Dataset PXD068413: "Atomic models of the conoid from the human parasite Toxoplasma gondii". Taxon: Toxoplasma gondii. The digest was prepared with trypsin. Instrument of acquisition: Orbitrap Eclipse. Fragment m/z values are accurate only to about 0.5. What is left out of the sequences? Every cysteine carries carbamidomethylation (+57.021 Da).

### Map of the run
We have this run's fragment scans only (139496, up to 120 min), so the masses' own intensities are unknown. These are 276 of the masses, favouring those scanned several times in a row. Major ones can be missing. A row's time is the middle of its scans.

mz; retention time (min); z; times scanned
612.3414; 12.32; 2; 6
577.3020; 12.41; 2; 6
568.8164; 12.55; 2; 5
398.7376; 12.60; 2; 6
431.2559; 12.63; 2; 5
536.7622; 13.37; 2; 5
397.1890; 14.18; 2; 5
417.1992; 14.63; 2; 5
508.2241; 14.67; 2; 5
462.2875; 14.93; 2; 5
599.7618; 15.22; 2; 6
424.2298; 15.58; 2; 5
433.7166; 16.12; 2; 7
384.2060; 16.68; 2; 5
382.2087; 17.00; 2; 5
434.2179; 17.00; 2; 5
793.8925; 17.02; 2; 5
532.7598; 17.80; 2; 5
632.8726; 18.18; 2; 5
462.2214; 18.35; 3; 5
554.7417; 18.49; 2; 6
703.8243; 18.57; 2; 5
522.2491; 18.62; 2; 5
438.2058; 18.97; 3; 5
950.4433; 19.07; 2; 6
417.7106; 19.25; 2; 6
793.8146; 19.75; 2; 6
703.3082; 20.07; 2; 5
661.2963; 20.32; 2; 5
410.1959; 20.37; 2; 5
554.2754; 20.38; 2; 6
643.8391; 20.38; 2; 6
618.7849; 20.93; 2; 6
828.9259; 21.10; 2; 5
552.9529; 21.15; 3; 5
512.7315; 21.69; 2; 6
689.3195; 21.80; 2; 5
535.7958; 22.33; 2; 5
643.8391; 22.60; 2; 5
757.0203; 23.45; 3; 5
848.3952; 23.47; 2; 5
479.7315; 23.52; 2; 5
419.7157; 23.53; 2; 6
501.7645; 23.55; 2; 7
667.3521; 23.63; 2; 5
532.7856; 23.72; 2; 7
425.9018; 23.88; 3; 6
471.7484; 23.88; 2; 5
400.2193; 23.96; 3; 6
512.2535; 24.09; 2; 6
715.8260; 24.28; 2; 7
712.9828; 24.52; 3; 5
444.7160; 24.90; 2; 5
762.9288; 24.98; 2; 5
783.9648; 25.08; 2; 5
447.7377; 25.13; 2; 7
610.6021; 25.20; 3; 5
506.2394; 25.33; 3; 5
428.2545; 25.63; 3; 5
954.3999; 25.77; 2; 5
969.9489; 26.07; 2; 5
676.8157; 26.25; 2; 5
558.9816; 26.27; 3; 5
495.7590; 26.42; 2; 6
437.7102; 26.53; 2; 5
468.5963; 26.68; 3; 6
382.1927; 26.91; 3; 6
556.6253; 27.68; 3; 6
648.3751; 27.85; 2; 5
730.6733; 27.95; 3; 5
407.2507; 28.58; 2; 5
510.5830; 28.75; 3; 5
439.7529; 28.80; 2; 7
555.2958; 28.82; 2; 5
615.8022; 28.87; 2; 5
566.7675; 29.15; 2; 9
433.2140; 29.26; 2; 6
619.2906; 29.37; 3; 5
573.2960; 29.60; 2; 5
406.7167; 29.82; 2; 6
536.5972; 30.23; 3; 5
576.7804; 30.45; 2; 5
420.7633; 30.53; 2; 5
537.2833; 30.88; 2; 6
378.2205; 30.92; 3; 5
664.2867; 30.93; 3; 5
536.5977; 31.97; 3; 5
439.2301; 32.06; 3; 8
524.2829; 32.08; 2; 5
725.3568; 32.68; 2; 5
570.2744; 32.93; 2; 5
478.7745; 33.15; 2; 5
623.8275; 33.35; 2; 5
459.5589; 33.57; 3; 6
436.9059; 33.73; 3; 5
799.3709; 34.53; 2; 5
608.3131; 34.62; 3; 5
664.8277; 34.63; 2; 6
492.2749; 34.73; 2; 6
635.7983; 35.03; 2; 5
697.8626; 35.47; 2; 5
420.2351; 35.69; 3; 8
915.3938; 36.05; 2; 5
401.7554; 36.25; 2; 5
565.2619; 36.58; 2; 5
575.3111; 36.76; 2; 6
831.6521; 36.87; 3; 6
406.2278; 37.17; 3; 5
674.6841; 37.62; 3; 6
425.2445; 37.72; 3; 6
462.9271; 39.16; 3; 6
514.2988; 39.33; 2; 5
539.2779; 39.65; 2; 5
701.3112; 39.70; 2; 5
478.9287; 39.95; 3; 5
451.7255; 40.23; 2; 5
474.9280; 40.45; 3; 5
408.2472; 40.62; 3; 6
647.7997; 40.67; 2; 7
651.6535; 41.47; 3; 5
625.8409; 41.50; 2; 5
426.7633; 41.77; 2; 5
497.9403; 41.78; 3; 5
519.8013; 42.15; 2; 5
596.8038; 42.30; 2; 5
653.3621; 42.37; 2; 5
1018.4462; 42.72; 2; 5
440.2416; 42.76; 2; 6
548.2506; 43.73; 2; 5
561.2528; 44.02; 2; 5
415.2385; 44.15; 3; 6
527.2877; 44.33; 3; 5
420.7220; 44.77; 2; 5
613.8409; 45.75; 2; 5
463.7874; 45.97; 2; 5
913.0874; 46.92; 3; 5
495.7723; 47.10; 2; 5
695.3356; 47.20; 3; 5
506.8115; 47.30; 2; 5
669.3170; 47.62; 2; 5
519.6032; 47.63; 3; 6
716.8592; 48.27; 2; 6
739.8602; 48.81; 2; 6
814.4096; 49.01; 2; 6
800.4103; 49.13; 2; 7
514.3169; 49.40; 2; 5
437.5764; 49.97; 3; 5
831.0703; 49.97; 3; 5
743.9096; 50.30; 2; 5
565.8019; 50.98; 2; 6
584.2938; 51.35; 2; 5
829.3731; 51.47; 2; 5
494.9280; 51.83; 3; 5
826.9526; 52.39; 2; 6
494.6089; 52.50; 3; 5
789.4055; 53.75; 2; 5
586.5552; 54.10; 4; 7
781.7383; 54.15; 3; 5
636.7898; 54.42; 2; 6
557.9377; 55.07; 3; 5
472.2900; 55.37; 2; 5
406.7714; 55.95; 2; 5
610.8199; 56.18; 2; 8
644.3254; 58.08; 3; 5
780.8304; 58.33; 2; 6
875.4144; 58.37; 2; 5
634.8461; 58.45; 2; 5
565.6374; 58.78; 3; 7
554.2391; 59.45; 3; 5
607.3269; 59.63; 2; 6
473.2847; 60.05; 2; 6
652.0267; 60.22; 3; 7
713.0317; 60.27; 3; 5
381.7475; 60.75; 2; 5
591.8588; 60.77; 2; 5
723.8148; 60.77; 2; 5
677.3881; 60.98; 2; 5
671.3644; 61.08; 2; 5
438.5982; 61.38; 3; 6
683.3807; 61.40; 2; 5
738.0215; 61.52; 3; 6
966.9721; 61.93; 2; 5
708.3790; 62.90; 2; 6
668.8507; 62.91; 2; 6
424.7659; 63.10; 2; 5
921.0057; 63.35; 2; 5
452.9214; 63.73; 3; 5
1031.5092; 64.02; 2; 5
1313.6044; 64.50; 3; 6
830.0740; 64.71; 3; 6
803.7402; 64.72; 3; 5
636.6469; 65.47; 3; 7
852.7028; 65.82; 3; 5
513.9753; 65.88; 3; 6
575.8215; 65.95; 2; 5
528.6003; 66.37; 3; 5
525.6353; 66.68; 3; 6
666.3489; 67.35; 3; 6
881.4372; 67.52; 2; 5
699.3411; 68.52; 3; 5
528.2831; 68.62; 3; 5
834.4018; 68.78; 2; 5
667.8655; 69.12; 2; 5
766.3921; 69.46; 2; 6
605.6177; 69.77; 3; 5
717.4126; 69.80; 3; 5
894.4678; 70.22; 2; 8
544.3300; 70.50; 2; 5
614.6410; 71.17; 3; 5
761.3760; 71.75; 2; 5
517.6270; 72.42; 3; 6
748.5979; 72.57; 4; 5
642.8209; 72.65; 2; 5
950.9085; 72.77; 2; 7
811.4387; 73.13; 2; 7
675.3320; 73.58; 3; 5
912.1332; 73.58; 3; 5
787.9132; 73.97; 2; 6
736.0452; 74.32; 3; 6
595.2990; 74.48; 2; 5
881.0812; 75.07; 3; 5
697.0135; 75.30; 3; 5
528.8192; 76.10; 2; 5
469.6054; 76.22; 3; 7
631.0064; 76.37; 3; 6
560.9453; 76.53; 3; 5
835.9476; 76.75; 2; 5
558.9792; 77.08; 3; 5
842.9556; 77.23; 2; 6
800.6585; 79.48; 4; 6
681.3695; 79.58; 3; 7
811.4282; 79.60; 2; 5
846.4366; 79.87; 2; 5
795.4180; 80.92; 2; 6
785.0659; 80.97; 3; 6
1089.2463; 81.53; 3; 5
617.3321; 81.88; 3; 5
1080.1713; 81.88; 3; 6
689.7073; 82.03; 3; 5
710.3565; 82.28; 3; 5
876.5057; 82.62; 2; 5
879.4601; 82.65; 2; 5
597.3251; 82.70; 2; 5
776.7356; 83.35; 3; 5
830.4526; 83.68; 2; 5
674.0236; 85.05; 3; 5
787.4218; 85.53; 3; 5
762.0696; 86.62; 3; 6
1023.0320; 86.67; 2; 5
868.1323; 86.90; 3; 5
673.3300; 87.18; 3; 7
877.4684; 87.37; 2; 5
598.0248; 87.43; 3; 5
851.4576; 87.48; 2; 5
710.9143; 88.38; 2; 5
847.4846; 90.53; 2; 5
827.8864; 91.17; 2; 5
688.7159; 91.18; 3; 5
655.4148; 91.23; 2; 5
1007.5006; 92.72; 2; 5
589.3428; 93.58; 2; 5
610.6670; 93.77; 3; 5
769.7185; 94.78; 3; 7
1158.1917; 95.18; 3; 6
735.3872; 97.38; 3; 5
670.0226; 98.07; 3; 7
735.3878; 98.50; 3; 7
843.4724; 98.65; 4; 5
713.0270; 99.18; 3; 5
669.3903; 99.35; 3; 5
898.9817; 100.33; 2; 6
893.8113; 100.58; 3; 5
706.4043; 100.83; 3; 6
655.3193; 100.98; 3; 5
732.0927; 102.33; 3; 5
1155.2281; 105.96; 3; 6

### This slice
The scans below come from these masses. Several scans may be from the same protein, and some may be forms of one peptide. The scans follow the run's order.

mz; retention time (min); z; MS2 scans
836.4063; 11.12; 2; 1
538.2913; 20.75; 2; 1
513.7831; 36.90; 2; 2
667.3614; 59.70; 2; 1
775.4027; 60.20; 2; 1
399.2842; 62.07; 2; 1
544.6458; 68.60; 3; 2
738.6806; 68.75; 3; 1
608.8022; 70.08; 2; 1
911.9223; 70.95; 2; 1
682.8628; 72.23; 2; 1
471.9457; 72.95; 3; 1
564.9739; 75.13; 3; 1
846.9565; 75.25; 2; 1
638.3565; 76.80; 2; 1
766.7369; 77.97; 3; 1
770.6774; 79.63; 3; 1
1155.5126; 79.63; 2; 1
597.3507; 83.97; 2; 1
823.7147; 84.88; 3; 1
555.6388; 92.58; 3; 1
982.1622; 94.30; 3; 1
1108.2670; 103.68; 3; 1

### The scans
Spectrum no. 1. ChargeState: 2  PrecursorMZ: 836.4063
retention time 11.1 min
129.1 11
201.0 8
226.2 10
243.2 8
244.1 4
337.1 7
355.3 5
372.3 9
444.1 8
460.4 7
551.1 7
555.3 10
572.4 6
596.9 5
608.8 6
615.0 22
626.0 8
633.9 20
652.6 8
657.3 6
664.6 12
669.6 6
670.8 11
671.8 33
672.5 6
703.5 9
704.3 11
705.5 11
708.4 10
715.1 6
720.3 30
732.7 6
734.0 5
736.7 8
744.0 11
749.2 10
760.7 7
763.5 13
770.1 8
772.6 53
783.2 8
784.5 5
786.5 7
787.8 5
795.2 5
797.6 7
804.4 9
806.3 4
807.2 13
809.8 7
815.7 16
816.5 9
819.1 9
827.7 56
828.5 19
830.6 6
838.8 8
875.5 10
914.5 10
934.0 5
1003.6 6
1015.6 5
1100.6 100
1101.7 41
Suggested sequence: AEENKPQGGGTQAASAR (near certain, 99%)
Assigned peaks: b2 (201.0) | b4 (444.1) | y12^2 (551.1) | b5-NH3 (555.3) | b5 (572.4) | y13^2 (615.0) | y14^2 (671.8) | y7 (704.3) | y15^2 (736.7) | b7 (797.6) | prec-H2O^2 (827.7) | y10 (875.5) | y11 (1003.6) | y12 (1100.6) | y12 isotope (1101.7)

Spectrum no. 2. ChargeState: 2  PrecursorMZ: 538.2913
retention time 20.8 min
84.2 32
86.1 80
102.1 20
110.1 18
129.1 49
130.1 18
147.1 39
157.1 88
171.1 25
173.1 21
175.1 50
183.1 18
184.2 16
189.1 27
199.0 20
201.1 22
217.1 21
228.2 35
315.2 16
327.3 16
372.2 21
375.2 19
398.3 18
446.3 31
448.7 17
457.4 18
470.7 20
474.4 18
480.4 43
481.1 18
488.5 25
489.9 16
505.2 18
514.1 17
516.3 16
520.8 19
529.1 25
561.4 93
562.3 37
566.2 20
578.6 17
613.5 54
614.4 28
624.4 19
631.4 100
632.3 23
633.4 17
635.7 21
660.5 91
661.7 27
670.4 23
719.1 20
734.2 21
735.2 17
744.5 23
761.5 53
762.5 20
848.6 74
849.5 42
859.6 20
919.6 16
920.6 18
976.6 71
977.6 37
Suggested sequence: VGASTVDATVR (near certain, 99%)
Assigned peaks: a2 (129.1) | b2 (157.1) | y1 (175.1) | b3 (228.2) | b4 (315.2) | y3 (375.2) | b5-H2O (398.3) | y4 (446.3) | y5 (561.4) | y5 isotope (562.3) | y6 (660.5) | y7-NH3 (744.5) | y7 (761.5) | y7 isotope (762.5) | y8 (848.6) | y8 isotope (849.5) | y9 (919.6) | y10 (976.6) | y10 isotope (977.6)

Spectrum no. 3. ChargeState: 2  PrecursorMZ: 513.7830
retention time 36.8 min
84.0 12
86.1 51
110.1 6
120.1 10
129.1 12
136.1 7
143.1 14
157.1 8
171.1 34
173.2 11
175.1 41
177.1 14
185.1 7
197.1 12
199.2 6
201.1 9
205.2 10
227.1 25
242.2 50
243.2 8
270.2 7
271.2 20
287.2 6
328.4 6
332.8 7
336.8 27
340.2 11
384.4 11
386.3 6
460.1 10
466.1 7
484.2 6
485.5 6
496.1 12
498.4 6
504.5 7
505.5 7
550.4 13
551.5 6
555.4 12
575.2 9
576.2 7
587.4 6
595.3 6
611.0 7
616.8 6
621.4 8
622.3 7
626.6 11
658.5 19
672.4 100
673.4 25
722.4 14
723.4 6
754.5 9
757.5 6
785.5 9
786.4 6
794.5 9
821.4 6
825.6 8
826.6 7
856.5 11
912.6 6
Suggested sequence: GLALPAEEAR (near certain, 99%)
Assigned peaks: imm. L/I (86.1) | a2 (143.1) | y1-H2O (157.1) | b2 (171.1) | y1 (175.1) | b3 (242.2) | y6^2 (336.8) | y9^2 (485.5) | y5 (575.2) | y6 (672.4) | y6 isotope (673.4) | y7 (785.5) | y8 (856.5)

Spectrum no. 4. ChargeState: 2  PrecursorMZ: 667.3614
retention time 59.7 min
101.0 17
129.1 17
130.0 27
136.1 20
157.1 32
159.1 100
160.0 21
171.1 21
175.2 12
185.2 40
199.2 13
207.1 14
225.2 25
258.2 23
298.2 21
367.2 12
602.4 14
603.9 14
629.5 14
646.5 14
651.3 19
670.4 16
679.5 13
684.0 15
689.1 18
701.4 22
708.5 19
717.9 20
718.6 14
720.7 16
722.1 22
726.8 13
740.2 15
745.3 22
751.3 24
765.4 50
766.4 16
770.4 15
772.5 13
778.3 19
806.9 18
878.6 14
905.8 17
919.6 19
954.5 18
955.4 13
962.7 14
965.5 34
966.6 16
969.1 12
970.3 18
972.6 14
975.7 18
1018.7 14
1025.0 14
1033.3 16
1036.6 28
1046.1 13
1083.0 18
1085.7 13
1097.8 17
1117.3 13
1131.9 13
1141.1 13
Suggested sequence: AIIASLGDM(ox)SLAR (near certain, 99%)
Assigned peaks: a2 or y1-H2O (157.1) | y1 (175.2) | b2 (185.2) | b3 (298.2) | y6 (708.5) | y7 (765.4) | y7 isotope (766.4) | y8 (878.6) | y9 (965.5) | y9 isotope (966.6) | y10 (1036.6)

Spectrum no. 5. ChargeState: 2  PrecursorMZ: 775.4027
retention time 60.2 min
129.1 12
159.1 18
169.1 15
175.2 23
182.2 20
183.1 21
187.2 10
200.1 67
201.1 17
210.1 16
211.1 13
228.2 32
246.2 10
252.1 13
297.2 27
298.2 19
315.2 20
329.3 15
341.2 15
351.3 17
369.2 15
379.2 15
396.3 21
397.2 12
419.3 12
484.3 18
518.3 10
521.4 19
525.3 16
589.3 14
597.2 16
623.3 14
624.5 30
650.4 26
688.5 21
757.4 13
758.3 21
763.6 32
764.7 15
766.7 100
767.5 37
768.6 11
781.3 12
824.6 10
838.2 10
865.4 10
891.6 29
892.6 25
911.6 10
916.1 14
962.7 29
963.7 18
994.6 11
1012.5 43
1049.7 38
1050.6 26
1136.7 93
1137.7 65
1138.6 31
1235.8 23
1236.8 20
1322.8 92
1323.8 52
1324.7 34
Suggested sequence: QVSVSSAQLEQFAR (near certain, 99%)
Assigned peaks: y1 (175.2) | a2 (200.1) | b2 (228.2) | y2 (246.2) | b3-H2O (297.2) | b3 (315.2) | b4-H2O (396.3) | b5-NH3 (484.3) | y4 (521.4) | y5 (650.4) | y6 (763.6) | y6 isotope (764.7) | prec-H2O^2 (766.7) | y7 (891.6) | y8 (962.7) | y8 isotope (963.7) | y9 (1049.7) | y9 isotope (1050.6) | y10 (1136.7) | y10 isotope (1137.7) | y11 (1235.8) | y11 isotope (1236.8) | y12 (1322.8) | y12 isotope (1323.8)

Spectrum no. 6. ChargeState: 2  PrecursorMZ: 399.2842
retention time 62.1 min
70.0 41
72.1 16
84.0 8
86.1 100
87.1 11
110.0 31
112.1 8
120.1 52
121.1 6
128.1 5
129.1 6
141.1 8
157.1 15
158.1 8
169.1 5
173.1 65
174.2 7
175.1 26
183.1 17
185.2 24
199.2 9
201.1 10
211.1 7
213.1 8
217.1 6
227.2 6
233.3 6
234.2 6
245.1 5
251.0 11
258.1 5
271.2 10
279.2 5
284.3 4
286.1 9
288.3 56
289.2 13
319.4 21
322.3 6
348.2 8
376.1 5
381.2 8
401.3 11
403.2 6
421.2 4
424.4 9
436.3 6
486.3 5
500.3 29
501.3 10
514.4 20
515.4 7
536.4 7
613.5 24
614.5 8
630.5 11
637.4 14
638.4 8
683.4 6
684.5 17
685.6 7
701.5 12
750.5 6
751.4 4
Suggested sequence: LAVILLR (near certain, 98%)
Assigned peaks: imm. V (72.1) | y1-H2O or a2 (157.1) | y1 (175.1) | b2 (185.2) | y2-NH3 (271.2) | b3 (284.3) | y2 (288.3) | y3 (401.3) | y4 (514.4) | y4 isotope (515.4) | y5 (613.5) | y5 isotope (614.5) | y6 (684.5) | y6 isotope (685.6)

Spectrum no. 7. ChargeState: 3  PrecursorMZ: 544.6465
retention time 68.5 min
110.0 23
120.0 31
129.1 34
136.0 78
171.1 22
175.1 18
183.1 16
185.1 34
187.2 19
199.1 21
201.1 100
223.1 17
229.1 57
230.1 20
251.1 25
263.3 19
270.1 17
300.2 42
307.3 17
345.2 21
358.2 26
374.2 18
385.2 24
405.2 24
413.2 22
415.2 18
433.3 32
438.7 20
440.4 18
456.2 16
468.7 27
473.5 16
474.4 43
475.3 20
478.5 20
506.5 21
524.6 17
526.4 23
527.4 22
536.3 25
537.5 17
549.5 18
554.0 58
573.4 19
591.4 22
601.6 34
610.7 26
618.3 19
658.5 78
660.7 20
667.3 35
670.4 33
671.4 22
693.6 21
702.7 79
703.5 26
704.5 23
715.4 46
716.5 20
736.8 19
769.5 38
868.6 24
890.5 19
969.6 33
Suggested sequence: DLALLHTVVGSHLTR (near certain, 99%)
Assigned peaks: imm. H (110.0) | y1 (175.1) | a2 (201.1) | b2 (229.1) | b3 (300.2) | y5^2 (307.3) | y7^2 or a4 (385.2) | b4 (413.2) | y4 or b5 (526.4) | y10^2 or b11^2 (554.0) | y11^2 (610.7) | y12^2 (667.3) | y6 (670.4) | y13^2 (702.7) | y7 (769.5) | y8 (868.6) | y9 (969.6)

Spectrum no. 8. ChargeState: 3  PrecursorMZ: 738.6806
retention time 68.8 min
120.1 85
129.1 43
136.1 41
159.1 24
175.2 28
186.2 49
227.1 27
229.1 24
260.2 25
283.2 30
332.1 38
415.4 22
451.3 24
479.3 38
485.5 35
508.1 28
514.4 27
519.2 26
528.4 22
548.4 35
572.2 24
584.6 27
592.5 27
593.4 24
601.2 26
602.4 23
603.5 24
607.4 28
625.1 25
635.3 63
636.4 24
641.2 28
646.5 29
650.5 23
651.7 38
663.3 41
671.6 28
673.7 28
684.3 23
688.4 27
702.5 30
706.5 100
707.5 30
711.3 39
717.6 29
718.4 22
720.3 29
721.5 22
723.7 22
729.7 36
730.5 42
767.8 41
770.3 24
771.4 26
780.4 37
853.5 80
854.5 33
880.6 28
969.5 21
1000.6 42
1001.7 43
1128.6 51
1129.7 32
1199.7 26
Suggested sequence: ANLCAAGTANAAGAFFASSQEGK (very likely, 90%)
Assigned peaks: imm. F (120.1) | y1-H2O (129.1) | b2 (186.2) | y5 (548.4) | b6 (601.2) | y6 (635.3) | y6 isotope (636.4) | y7-H2O (688.4) | y7 (706.5) | y7 isotope (707.5) | y8 (853.5) | y8 isotope (854.5) | y9 (1000.6) | y11 (1128.6) | y11 isotope (1129.7) | y12 (1199.7)

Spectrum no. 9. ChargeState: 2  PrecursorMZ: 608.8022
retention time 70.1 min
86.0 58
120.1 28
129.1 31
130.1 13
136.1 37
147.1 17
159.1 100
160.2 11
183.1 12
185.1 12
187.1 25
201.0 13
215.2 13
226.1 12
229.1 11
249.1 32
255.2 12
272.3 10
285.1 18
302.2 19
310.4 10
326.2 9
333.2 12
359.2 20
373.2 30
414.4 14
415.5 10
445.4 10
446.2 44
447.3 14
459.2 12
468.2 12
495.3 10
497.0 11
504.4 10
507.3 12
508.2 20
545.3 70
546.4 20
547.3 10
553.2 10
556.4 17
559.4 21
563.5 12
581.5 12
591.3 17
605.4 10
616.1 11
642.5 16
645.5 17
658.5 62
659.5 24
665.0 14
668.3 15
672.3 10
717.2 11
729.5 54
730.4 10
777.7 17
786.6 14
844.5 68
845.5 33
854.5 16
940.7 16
Suggested sequence: DAWDALVSSPR (near certain, 99%)
Assigned peaks: imm. L/I (86.0) | b2 (187.1) | y2-NH3 (255.2) | y2 (272.3) | y3 (359.2) | b3 (373.2) | y4 (446.2) | y4 isotope (447.3) | y5 (545.3) | y5 isotope (546.4) | b5 (559.4) | y6 (658.5) | y6 isotope (659.5) | b6 (672.3) | y7 (729.5) | y7 isotope (730.4) | y8 (844.5) | y8 isotope (845.5)

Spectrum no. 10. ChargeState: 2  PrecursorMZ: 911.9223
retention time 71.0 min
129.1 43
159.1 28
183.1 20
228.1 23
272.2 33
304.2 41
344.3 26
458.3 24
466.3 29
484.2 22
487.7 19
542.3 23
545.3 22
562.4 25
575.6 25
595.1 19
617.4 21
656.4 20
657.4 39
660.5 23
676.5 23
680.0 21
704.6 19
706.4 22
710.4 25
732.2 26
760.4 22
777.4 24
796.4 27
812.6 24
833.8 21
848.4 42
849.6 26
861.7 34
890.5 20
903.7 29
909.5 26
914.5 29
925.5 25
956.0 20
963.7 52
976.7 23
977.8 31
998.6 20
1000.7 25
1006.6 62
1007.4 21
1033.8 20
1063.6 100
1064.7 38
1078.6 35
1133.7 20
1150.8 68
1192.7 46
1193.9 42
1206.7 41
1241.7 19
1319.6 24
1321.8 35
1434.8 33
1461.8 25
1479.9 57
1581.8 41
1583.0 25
Suggested sequence: GGGTAGTEEGPLSFSWNR (very likely, 90%)
Assigned peaks: imm. W (159.1) | y2-NH3 (272.2) | b5 (344.3) | y3-NH3 (458.3) | b7-H2O (484.2) | y4-NH3 (545.3) | y4 (562.4) | b9 (760.4) | y6 (796.4) | y7 (909.5) | b11 (914.5) | y8 (1006.6) | y9 (1063.6) | y9 isotope (1064.7) | y10 (1192.7) | y10 isotope (1193.9) | y11 (1321.8) | y13-H2O (1461.8) | y13 (1479.9)

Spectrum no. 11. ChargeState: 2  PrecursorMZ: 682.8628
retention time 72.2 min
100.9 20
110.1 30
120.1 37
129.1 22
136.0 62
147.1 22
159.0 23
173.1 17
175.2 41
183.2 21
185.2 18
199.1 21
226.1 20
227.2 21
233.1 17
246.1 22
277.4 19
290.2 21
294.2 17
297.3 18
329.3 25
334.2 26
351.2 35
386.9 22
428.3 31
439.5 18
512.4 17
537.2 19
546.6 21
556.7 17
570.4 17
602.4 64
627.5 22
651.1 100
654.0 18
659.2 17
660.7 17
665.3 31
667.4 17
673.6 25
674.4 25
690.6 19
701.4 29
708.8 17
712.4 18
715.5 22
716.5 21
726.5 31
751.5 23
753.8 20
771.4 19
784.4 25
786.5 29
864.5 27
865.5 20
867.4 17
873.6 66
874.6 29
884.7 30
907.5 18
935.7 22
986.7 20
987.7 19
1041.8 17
Suggested sequence: YSGALSALGALDAR (near certain, 99%)
Assigned peaks: y1 (175.2) | b2-H2O (233.1) | y2 (246.1) | b3-H2O (290.2) | a4 (351.2) | y6 (602.4) | y7 (715.5) | y8 (786.5) | y9 (873.6) | y9 isotope (874.6) | y10 (986.7)

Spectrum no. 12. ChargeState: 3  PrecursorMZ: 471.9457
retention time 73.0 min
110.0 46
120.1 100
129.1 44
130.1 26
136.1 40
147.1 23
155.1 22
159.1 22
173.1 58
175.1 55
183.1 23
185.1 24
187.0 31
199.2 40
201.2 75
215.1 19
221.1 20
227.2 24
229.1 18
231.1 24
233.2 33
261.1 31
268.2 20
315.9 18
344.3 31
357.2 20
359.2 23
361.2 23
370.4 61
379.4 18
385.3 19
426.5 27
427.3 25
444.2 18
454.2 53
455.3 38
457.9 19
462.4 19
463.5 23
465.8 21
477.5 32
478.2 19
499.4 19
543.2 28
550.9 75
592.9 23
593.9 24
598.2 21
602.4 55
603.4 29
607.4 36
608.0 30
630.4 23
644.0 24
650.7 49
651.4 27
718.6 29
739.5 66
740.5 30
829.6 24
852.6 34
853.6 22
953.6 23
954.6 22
Suggested sequence: LSLFTLHQLSVR (near certain, 99%)
Assigned peaks: imm. H (110.0) | imm. F (120.1) | a2 (173.1) | y1 (175.1) | b2-H2O (183.1) | b2 (201.2) | y3 (361.2) | y6^2 (370.4) | y8^2 (477.5) | y9^2 (550.9) | y5 (602.4) | y5 isotope (603.4) | y10^2 (607.4) | y11^2 (650.7) | y6 (739.5) | y6 isotope (740.5) | y7 (852.6) | y7 isotope (853.6) | y8 (953.6)

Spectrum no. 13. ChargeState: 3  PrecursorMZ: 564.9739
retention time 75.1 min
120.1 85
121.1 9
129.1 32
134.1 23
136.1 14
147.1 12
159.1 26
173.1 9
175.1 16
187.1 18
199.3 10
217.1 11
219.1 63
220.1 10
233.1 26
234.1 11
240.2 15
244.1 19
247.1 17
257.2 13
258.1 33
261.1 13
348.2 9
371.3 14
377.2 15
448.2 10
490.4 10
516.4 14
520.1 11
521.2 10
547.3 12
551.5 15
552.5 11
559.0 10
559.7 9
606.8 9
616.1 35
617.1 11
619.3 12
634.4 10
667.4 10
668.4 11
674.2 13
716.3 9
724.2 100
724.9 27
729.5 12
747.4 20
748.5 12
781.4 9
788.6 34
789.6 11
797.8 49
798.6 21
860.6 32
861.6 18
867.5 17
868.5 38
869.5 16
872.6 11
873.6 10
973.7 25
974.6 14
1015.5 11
Suggested sequence: VFTDEKLIQELTEK (near certain, 99%)
Assigned peaks: imm. F (120.1) | y1-H2O (129.1) | y1 (147.1) | a2 (219.1) | b2 (247.1) | b3 (348.2) | y3 (377.2) | y4 (490.4) | y9^2 (551.5) | y10^2 (616.1) | y5 (619.3) | y12^2 (724.2) | y6 (747.4) | y6 isotope (748.5) | y13-H2O^2 (788.6) | y13^2 (797.8) | y7 (860.6) | y7 isotope (861.6) | y8 (973.7) | y8 isotope (974.6)

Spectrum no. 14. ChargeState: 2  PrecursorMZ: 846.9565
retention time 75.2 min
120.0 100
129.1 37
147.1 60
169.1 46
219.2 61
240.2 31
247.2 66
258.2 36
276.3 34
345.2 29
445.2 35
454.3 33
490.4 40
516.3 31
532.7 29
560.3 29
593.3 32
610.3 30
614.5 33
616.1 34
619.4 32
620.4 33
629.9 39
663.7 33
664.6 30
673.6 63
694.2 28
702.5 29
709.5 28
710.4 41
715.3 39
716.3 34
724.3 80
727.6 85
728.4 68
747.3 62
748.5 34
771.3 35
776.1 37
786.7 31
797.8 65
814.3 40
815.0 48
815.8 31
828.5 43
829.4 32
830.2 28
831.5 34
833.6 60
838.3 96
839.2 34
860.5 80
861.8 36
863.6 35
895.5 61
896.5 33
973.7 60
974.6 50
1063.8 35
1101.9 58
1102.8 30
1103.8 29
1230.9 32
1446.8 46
Same neutral mass as scan 13, in a different charge state and at about the same time. Shared peaks include scan 13's b2, y1, y4, y5, y7, y8, y10^2 and y13^2.
Suggested sequence: VFTDEKLIQELTEK (near certain, 99%)
Assigned peaks: imm. F (120.0) | y1 (147.1) | a2 (219.2) | b2 (247.2) | y2 (276.3) | y4 (490.4) | y10^2 (616.1) | y5 (619.4) | y11^2 (673.6) | b6-H2O (702.5) | b12^2 (709.5) | y13^2 (797.8) | b7 (833.6) | prec-H2O^2 (838.3) | y7 (860.5) | y8 (973.7) | y9 (1101.9) | y9 isotope (1102.8) | y10 (1230.9) | y12 (1446.8)

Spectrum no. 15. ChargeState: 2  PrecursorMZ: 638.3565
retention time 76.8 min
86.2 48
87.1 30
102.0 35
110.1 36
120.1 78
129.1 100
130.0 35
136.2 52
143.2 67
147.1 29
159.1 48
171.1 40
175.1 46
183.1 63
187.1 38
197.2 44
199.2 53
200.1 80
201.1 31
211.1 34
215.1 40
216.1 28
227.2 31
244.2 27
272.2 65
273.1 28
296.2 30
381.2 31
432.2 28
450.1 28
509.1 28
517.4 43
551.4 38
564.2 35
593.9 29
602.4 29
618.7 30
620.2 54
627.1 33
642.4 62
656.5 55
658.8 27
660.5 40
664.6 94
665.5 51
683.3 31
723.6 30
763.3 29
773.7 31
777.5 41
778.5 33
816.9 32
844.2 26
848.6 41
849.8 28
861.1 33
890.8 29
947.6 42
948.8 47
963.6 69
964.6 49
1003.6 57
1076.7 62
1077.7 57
Suggested sequence: AQLDALLTFQR (near certain, 99%)
Assigned peaks: imm. L/I (86.2) | imm. F (120.1) | y1 (175.1) | b2-NH3 (183.1) | b2 (200.1) | y3-H2O (432.2) | y3 (450.1) | y4 (551.4) | y10-H2O^2 (593.9) | y5 (664.6) | y5 isotope (665.5) | y6 (777.5) | y7 (848.6) | y8 (963.6) | y8 isotope (964.6) | y9 (1076.7)

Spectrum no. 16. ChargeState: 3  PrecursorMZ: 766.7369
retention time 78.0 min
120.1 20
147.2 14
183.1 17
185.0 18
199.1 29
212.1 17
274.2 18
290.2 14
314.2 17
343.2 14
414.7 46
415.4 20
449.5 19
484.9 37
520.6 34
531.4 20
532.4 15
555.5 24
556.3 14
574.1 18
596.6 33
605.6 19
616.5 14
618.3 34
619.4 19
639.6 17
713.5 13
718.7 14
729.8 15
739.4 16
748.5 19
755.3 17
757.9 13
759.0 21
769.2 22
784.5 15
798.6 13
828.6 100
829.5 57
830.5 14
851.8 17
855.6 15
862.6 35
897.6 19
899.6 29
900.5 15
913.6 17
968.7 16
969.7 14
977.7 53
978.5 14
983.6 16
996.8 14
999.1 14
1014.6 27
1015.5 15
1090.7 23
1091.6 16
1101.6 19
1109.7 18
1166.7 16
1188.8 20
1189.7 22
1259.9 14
Suggested sequence: LAELQSAALAAASSDAPISGAEVR (near certain, 99%)
Assigned peaks: y2 (274.2) | b3 (314.2) | b10^2 (484.9) | b11^2 (520.6) | y5 (531.4) | b5 (555.5) | y6 (618.3) | b7 (713.5) | y16^2 (757.9) | b8 or b17^2 (784.5) | y8 (828.6) | y8 isotope (829.5) | b9 (897.6) | y9 (899.6) | y9 isotope (900.5) | b10 (968.7) | y10 (1014.6) | y10 isotope (1015.5) | y11 (1101.6) | y12 (1188.8)

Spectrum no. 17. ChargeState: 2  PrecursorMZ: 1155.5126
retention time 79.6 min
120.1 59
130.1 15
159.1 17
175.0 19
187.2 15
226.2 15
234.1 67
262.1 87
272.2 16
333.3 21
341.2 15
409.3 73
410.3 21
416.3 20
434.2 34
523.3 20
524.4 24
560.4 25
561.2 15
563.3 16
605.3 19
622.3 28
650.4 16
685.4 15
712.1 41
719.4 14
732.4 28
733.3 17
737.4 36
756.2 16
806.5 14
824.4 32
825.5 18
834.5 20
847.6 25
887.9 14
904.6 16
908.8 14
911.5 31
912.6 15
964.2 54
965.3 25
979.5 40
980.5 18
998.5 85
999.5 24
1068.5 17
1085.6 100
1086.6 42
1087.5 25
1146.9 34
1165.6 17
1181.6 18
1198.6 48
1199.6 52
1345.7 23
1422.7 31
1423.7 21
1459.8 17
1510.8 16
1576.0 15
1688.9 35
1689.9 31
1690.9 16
Suggested sequence: NFFNVNDNFLSSSSSSETGEK (near certain, 99%)
Assigned peaks: imm. F (120.1) | y1-NH3 (130.1) | a2 (234.1) | b2 (262.1) | y3 (333.3) | b3 (409.3) | b3 isotope (410.3) | y4-H2O (416.3) | y4 (434.2) | b4 (523.3) | y5 (563.3) | b5-NH3 (605.3) | b5 (622.3) | y6 (650.4) | y7-H2O or b6-NH3 (719.4) | y7 (737.4) | y8-H2O (806.5) | y8 (824.4) | y8 isotope (825.5) | b7-NH3 (834.5) | y9 (911.5) | y9 isotope (912.6) | y10 (998.5) | y10 isotope (999.5) | y11-NH3 (1068.5) | y11 (1085.6) | y11 isotope (1086.6) | prec-H2O^2 (1146.9) | y12-NH3 (1181.6) | y12 (1198.6) | y13 (1345.7) | y14 (1459.8) | y16 (1688.9) | y16 isotope (1689.9)

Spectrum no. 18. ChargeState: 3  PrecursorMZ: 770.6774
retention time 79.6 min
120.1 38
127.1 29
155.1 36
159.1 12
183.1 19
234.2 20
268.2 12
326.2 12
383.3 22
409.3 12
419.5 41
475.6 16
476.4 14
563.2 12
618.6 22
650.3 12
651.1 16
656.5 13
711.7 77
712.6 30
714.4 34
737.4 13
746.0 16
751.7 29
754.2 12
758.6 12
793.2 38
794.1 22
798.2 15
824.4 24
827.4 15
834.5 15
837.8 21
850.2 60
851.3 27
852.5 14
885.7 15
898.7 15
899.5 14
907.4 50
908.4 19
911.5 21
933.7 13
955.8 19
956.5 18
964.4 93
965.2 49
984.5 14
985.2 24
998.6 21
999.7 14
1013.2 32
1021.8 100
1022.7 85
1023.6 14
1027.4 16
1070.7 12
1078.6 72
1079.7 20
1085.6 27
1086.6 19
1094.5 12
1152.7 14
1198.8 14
The same neutral mass as scan 17, in a different charge state and at about the same time. Shared peaks include scan 17's b3, y5, y6, y7, y8, y9 and y11.
Suggested sequence: NFFNVNDNFLSSSSSSETGEK (very likely, 90%)
Assigned peaks: imm. F (120.1) | a2 (234.2) | b3 (409.3) | y5 (563.2) | y6 (650.3) | y7 (737.4) | y8 (824.4) | y9 (911.5) | y11 (1085.6) | y11 isotope (1086.6) | b9-H2O (1094.5)

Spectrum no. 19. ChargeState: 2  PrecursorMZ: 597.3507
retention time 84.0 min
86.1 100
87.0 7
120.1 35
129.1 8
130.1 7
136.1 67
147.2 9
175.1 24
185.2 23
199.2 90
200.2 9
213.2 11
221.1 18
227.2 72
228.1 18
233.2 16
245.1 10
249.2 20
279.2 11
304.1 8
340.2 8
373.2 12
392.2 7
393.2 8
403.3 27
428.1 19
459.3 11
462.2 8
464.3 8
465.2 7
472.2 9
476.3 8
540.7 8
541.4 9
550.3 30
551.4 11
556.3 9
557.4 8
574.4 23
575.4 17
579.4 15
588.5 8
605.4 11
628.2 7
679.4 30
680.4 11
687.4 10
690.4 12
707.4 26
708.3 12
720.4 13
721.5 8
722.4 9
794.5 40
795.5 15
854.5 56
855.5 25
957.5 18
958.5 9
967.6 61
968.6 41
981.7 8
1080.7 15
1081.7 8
Suggested sequence: ILLFQDAFVK (near certain, 99%)
Assigned peaks: imm. F (120.1) | y1-H2O (129.1) | y1 (147.2) | a2 (199.2) | b2 (227.2) | b3 (340.2) | y3 (393.2) | y7^2 (428.1) | a4 (459.3) | y4 (464.3) | y5 (579.4) | prec-H2O^2 (588.5) | y6-NH3 (690.4) | y6 (707.4) | y6 isotope (708.3) | y7 (854.5) | y7 isotope (855.5) | y8 (967.6) | y8 isotope (968.6) | y9 (1080.7) | y9 isotope (1081.7)

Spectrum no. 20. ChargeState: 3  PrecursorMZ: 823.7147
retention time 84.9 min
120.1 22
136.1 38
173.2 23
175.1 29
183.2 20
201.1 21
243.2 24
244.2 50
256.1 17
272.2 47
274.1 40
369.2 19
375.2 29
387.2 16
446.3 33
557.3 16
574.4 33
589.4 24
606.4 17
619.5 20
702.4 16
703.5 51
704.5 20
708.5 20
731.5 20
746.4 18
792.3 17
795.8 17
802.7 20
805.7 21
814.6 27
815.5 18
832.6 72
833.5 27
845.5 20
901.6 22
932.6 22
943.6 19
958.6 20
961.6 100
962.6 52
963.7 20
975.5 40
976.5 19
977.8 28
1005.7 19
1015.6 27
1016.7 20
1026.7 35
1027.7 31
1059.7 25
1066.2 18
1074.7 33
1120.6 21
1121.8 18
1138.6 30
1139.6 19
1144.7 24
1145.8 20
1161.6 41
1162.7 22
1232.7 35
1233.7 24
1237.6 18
Suggested sequence: DGTLSQEEDYVASLEEEQATVR (near certain, 98%)
Assigned peaks: imm. Y (136.1) | b2 (173.2) | y1 (175.1) | b3-H2O (256.1) | b3 (274.1) | b4-H2O (369.2) | y3 (375.2) | b4 (387.2) | y4 (446.3) | y5-NH3 (557.3) | y5 (574.4) | b11^2 (619.5) | y6 (703.5) | y6 isotope (704.5) | b7 (731.5) | y14^2 (805.7) | y7 (832.6) | y7 isotope (833.5) | y8 (961.6) | y8 isotope (962.6) | b9 (975.5) | b9 isotope (976.5) | y9 (1074.7) | b10-H2O (1120.6) | b10 (1138.6) | b10 isotope (1139.6) | y10-NH3 (1144.7) | y10-NH3 isotope (1145.8) | y10 (1161.6) | y10 isotope (1162.7) | y11 (1232.7) | y11 isotope (1233.7) | b11 (1237.6)

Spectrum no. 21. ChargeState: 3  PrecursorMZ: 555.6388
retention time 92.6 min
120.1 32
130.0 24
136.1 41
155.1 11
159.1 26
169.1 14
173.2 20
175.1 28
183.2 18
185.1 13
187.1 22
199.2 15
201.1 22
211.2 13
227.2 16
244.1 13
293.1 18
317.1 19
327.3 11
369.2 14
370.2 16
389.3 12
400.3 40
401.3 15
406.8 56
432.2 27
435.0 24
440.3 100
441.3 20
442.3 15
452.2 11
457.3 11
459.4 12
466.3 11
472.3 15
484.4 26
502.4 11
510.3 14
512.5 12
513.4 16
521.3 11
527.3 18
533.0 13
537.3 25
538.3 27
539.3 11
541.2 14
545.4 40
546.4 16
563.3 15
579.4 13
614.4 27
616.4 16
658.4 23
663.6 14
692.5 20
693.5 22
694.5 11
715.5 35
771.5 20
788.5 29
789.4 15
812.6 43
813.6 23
Suggested sequence: LSSLFAAYPGILDAAR (near certain, 99%)
Assigned peaks: imm. F (120.1) | imm. Y (136.1) | a2 (173.2) | y1 (175.1) | b2-H2O (183.2) | b2 (201.1) | y3 (317.1) | y8^2 (406.8) | y4 (432.2) | y5-H2O (527.3) | y5 (545.4) | y5 isotope (546.4) | y6 (658.4) | y7 (715.5) | y8 (812.6) | y8 isotope (813.6)

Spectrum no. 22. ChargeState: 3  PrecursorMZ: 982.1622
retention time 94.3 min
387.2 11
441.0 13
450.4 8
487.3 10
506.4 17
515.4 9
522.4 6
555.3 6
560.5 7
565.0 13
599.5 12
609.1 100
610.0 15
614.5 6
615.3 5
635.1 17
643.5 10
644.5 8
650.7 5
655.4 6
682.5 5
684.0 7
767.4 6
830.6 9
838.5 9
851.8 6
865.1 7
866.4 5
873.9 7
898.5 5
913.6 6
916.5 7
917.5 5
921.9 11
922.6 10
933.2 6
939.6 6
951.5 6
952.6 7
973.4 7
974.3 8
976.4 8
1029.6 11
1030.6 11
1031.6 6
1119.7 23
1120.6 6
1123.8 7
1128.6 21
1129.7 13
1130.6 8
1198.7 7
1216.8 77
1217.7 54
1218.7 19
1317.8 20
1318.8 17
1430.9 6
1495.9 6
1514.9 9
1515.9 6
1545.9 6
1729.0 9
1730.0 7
Suggested sequence: HSDFPASSSLVSALDITPPALASASPYSR (near certain, 99%)
Assigned peaks: b4 (487.3) | b10^2 (515.4) | y4 (522.4) | y11^2 (560.5) | b11^2 (565.0) | b12-H2O^2 (599.5) | y12^2 (609.1) | b13-H2O^2 (635.1) | b6 (655.4) | y7 (767.4) | y8 (838.5) | b17^2 (865.1) | b9-H2O (898.5) | b18^2 (913.6) | b9 (916.5) | y9 (951.5) | prec-H2O^3 (976.4) | b10 (1029.6) | y11 (1119.7) | y11 isotope (1120.6) | b11 (1128.6) | b11 isotope (1129.7) | y12-H2O (1198.7) | y12 (1216.8) | y12 isotope (1217.7) | y13 (1317.8) | y13 isotope (1318.8) | y14 (1430.9) | b15 (1514.9) | b15 isotope (1515.9) | y15 (1545.9) | b17 (1729.0)

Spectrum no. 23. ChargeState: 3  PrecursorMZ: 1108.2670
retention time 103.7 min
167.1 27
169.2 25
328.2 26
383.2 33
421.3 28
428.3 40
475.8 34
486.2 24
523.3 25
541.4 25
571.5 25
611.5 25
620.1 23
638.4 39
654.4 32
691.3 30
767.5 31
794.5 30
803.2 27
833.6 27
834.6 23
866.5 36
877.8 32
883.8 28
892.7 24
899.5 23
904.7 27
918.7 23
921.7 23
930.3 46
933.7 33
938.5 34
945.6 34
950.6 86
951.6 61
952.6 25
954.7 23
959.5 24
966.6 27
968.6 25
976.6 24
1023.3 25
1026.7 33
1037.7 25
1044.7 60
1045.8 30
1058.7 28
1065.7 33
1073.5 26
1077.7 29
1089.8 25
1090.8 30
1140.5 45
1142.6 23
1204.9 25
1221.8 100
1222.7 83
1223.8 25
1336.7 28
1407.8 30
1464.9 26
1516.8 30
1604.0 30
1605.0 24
Suggested sequence: IGTLVSTLVCPPLLPSAPVADPSSPPSQLPSPK (very likely, 90%)
Assigned peaks: y4 (428.3) | y5 (541.4) | b6 (571.5) | y12^2 (611.5) | b12^2 (620.1) | y19^2 (930.3) | y9 (950.6) | y9 isotope (951.6) | b10-H2O (1026.7) | y10 (1037.7) | b10 (1044.7) | b10 isotope (1045.8) | y23^2 (1140.5) | y12 (1221.8) | y12 isotope (1222.7) | y13 (1336.7) | y14 (1407.8) | b14 (1464.9) | y16 (1604.0) | y16 isotope (1605.0)

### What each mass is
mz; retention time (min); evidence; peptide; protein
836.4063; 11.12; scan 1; AEENKPQGGGTQAASAR; Uncharacterized protein (A0A7J6K4I6)
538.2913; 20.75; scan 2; VGASTVDATVR; Uncharacterized protein (A0A7J6K4I6)
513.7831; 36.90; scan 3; GLALPAEEAR; Uncharacterized protein (A0A7J6K4I6)
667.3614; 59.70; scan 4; AIIASLGDM(ox)SLAR; Uncharacterized protein (A0A7J6K4I6)
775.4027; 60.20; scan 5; QVSVSSAQLEQFAR; Uncharacterized protein (A0A7J6K4I6)
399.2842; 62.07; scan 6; LAVILLR; Uncharacterized protein (A0A7J6K4I6)
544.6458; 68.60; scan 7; DLALLHTVVGSHLTR; Uncharacterized protein (A0A7J6K4I6)
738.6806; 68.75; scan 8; ANLCAAGTANAAGAFFASSQEGK; Uncharacterized protein (A0A7J6K4I6)
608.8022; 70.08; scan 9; DAWDALVSSPR; Uncharacterized protein (A0A7J6K4I6)
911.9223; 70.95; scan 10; GGGTAGTEEGPLSFSWNR; Uncharacterized protein (A0A7J6K4I6)
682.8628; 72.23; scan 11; YSGALSALGALDAR; Uncharacterized protein (S8F712)
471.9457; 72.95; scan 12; LSLFTLHQLSVR; Uncharacterized protein (A0A7J6K4I6)
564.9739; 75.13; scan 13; VFTDEKLIQELTEK; Uncharacterized protein (S8F712)
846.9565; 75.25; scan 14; VFTDEKLIQELTEK; Uncharacterized protein (S8F712)
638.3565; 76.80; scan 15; AQLDALLTFQR; Uncharacterized protein (A0A7J6K4I6)
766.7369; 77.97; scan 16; LAELQSAALAAASSDAPISGAEVR; Uncharacterized protein (A0A7J6K4I6)
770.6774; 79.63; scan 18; NFFNVNDNFLSSSSSSETGEK; Uncharacterized protein (S8F712)
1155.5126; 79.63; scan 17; NFFNVNDNFLSSSSSSETGEK; Uncharacterized protein (S8F712)
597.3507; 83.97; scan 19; ILLFQDAFVK; Uncharacterized protein (A0A7J6K4I6)
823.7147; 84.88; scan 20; DGTLSQEEDYVASLEEEQATVR; Uncharacterized protein (A0A7J6K4I6)
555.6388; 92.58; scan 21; LSSLFAAYPGILDAAR; Uncharacterized protein (A0A7J6K4I6)
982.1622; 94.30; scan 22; HSDFPASSSLVSALDITPPALASASPYSR; Uncharacterized protein (A0A7J6K4I6)
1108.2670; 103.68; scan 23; IGTLVSTLVCPPLLPSAPVADPSSPPSQLPSPK; Uncharacterized protein (A0A7J6K4I6)

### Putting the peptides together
- Scans 1, 2, 3, 4, 5, 6, 7, 8, 9, 10, 12, 15, 16, 19, 20, 21, 22 and 23: 18 peptides of Uncharacterized protein (TGRH88_081980, A0A7J6K4I6). These scans cover residues 130-153, 175-207, 213-222, 230-243, 383-415, 707-723, 772-782, 1224-1252, 1260-1269, 1642-1677, 1683-1697, 1729-1735, 1748-1758, 1866-1883, 2186-2197 and 2202-2217 of its 4668 residues.
- Scans 11, 13, 14, 17 and 18: 3 peptides of Uncharacterized protein (TGME49_243930, S8F712). These scans cover residues 645-658, 804-824 and 903-916 of its 943 residues.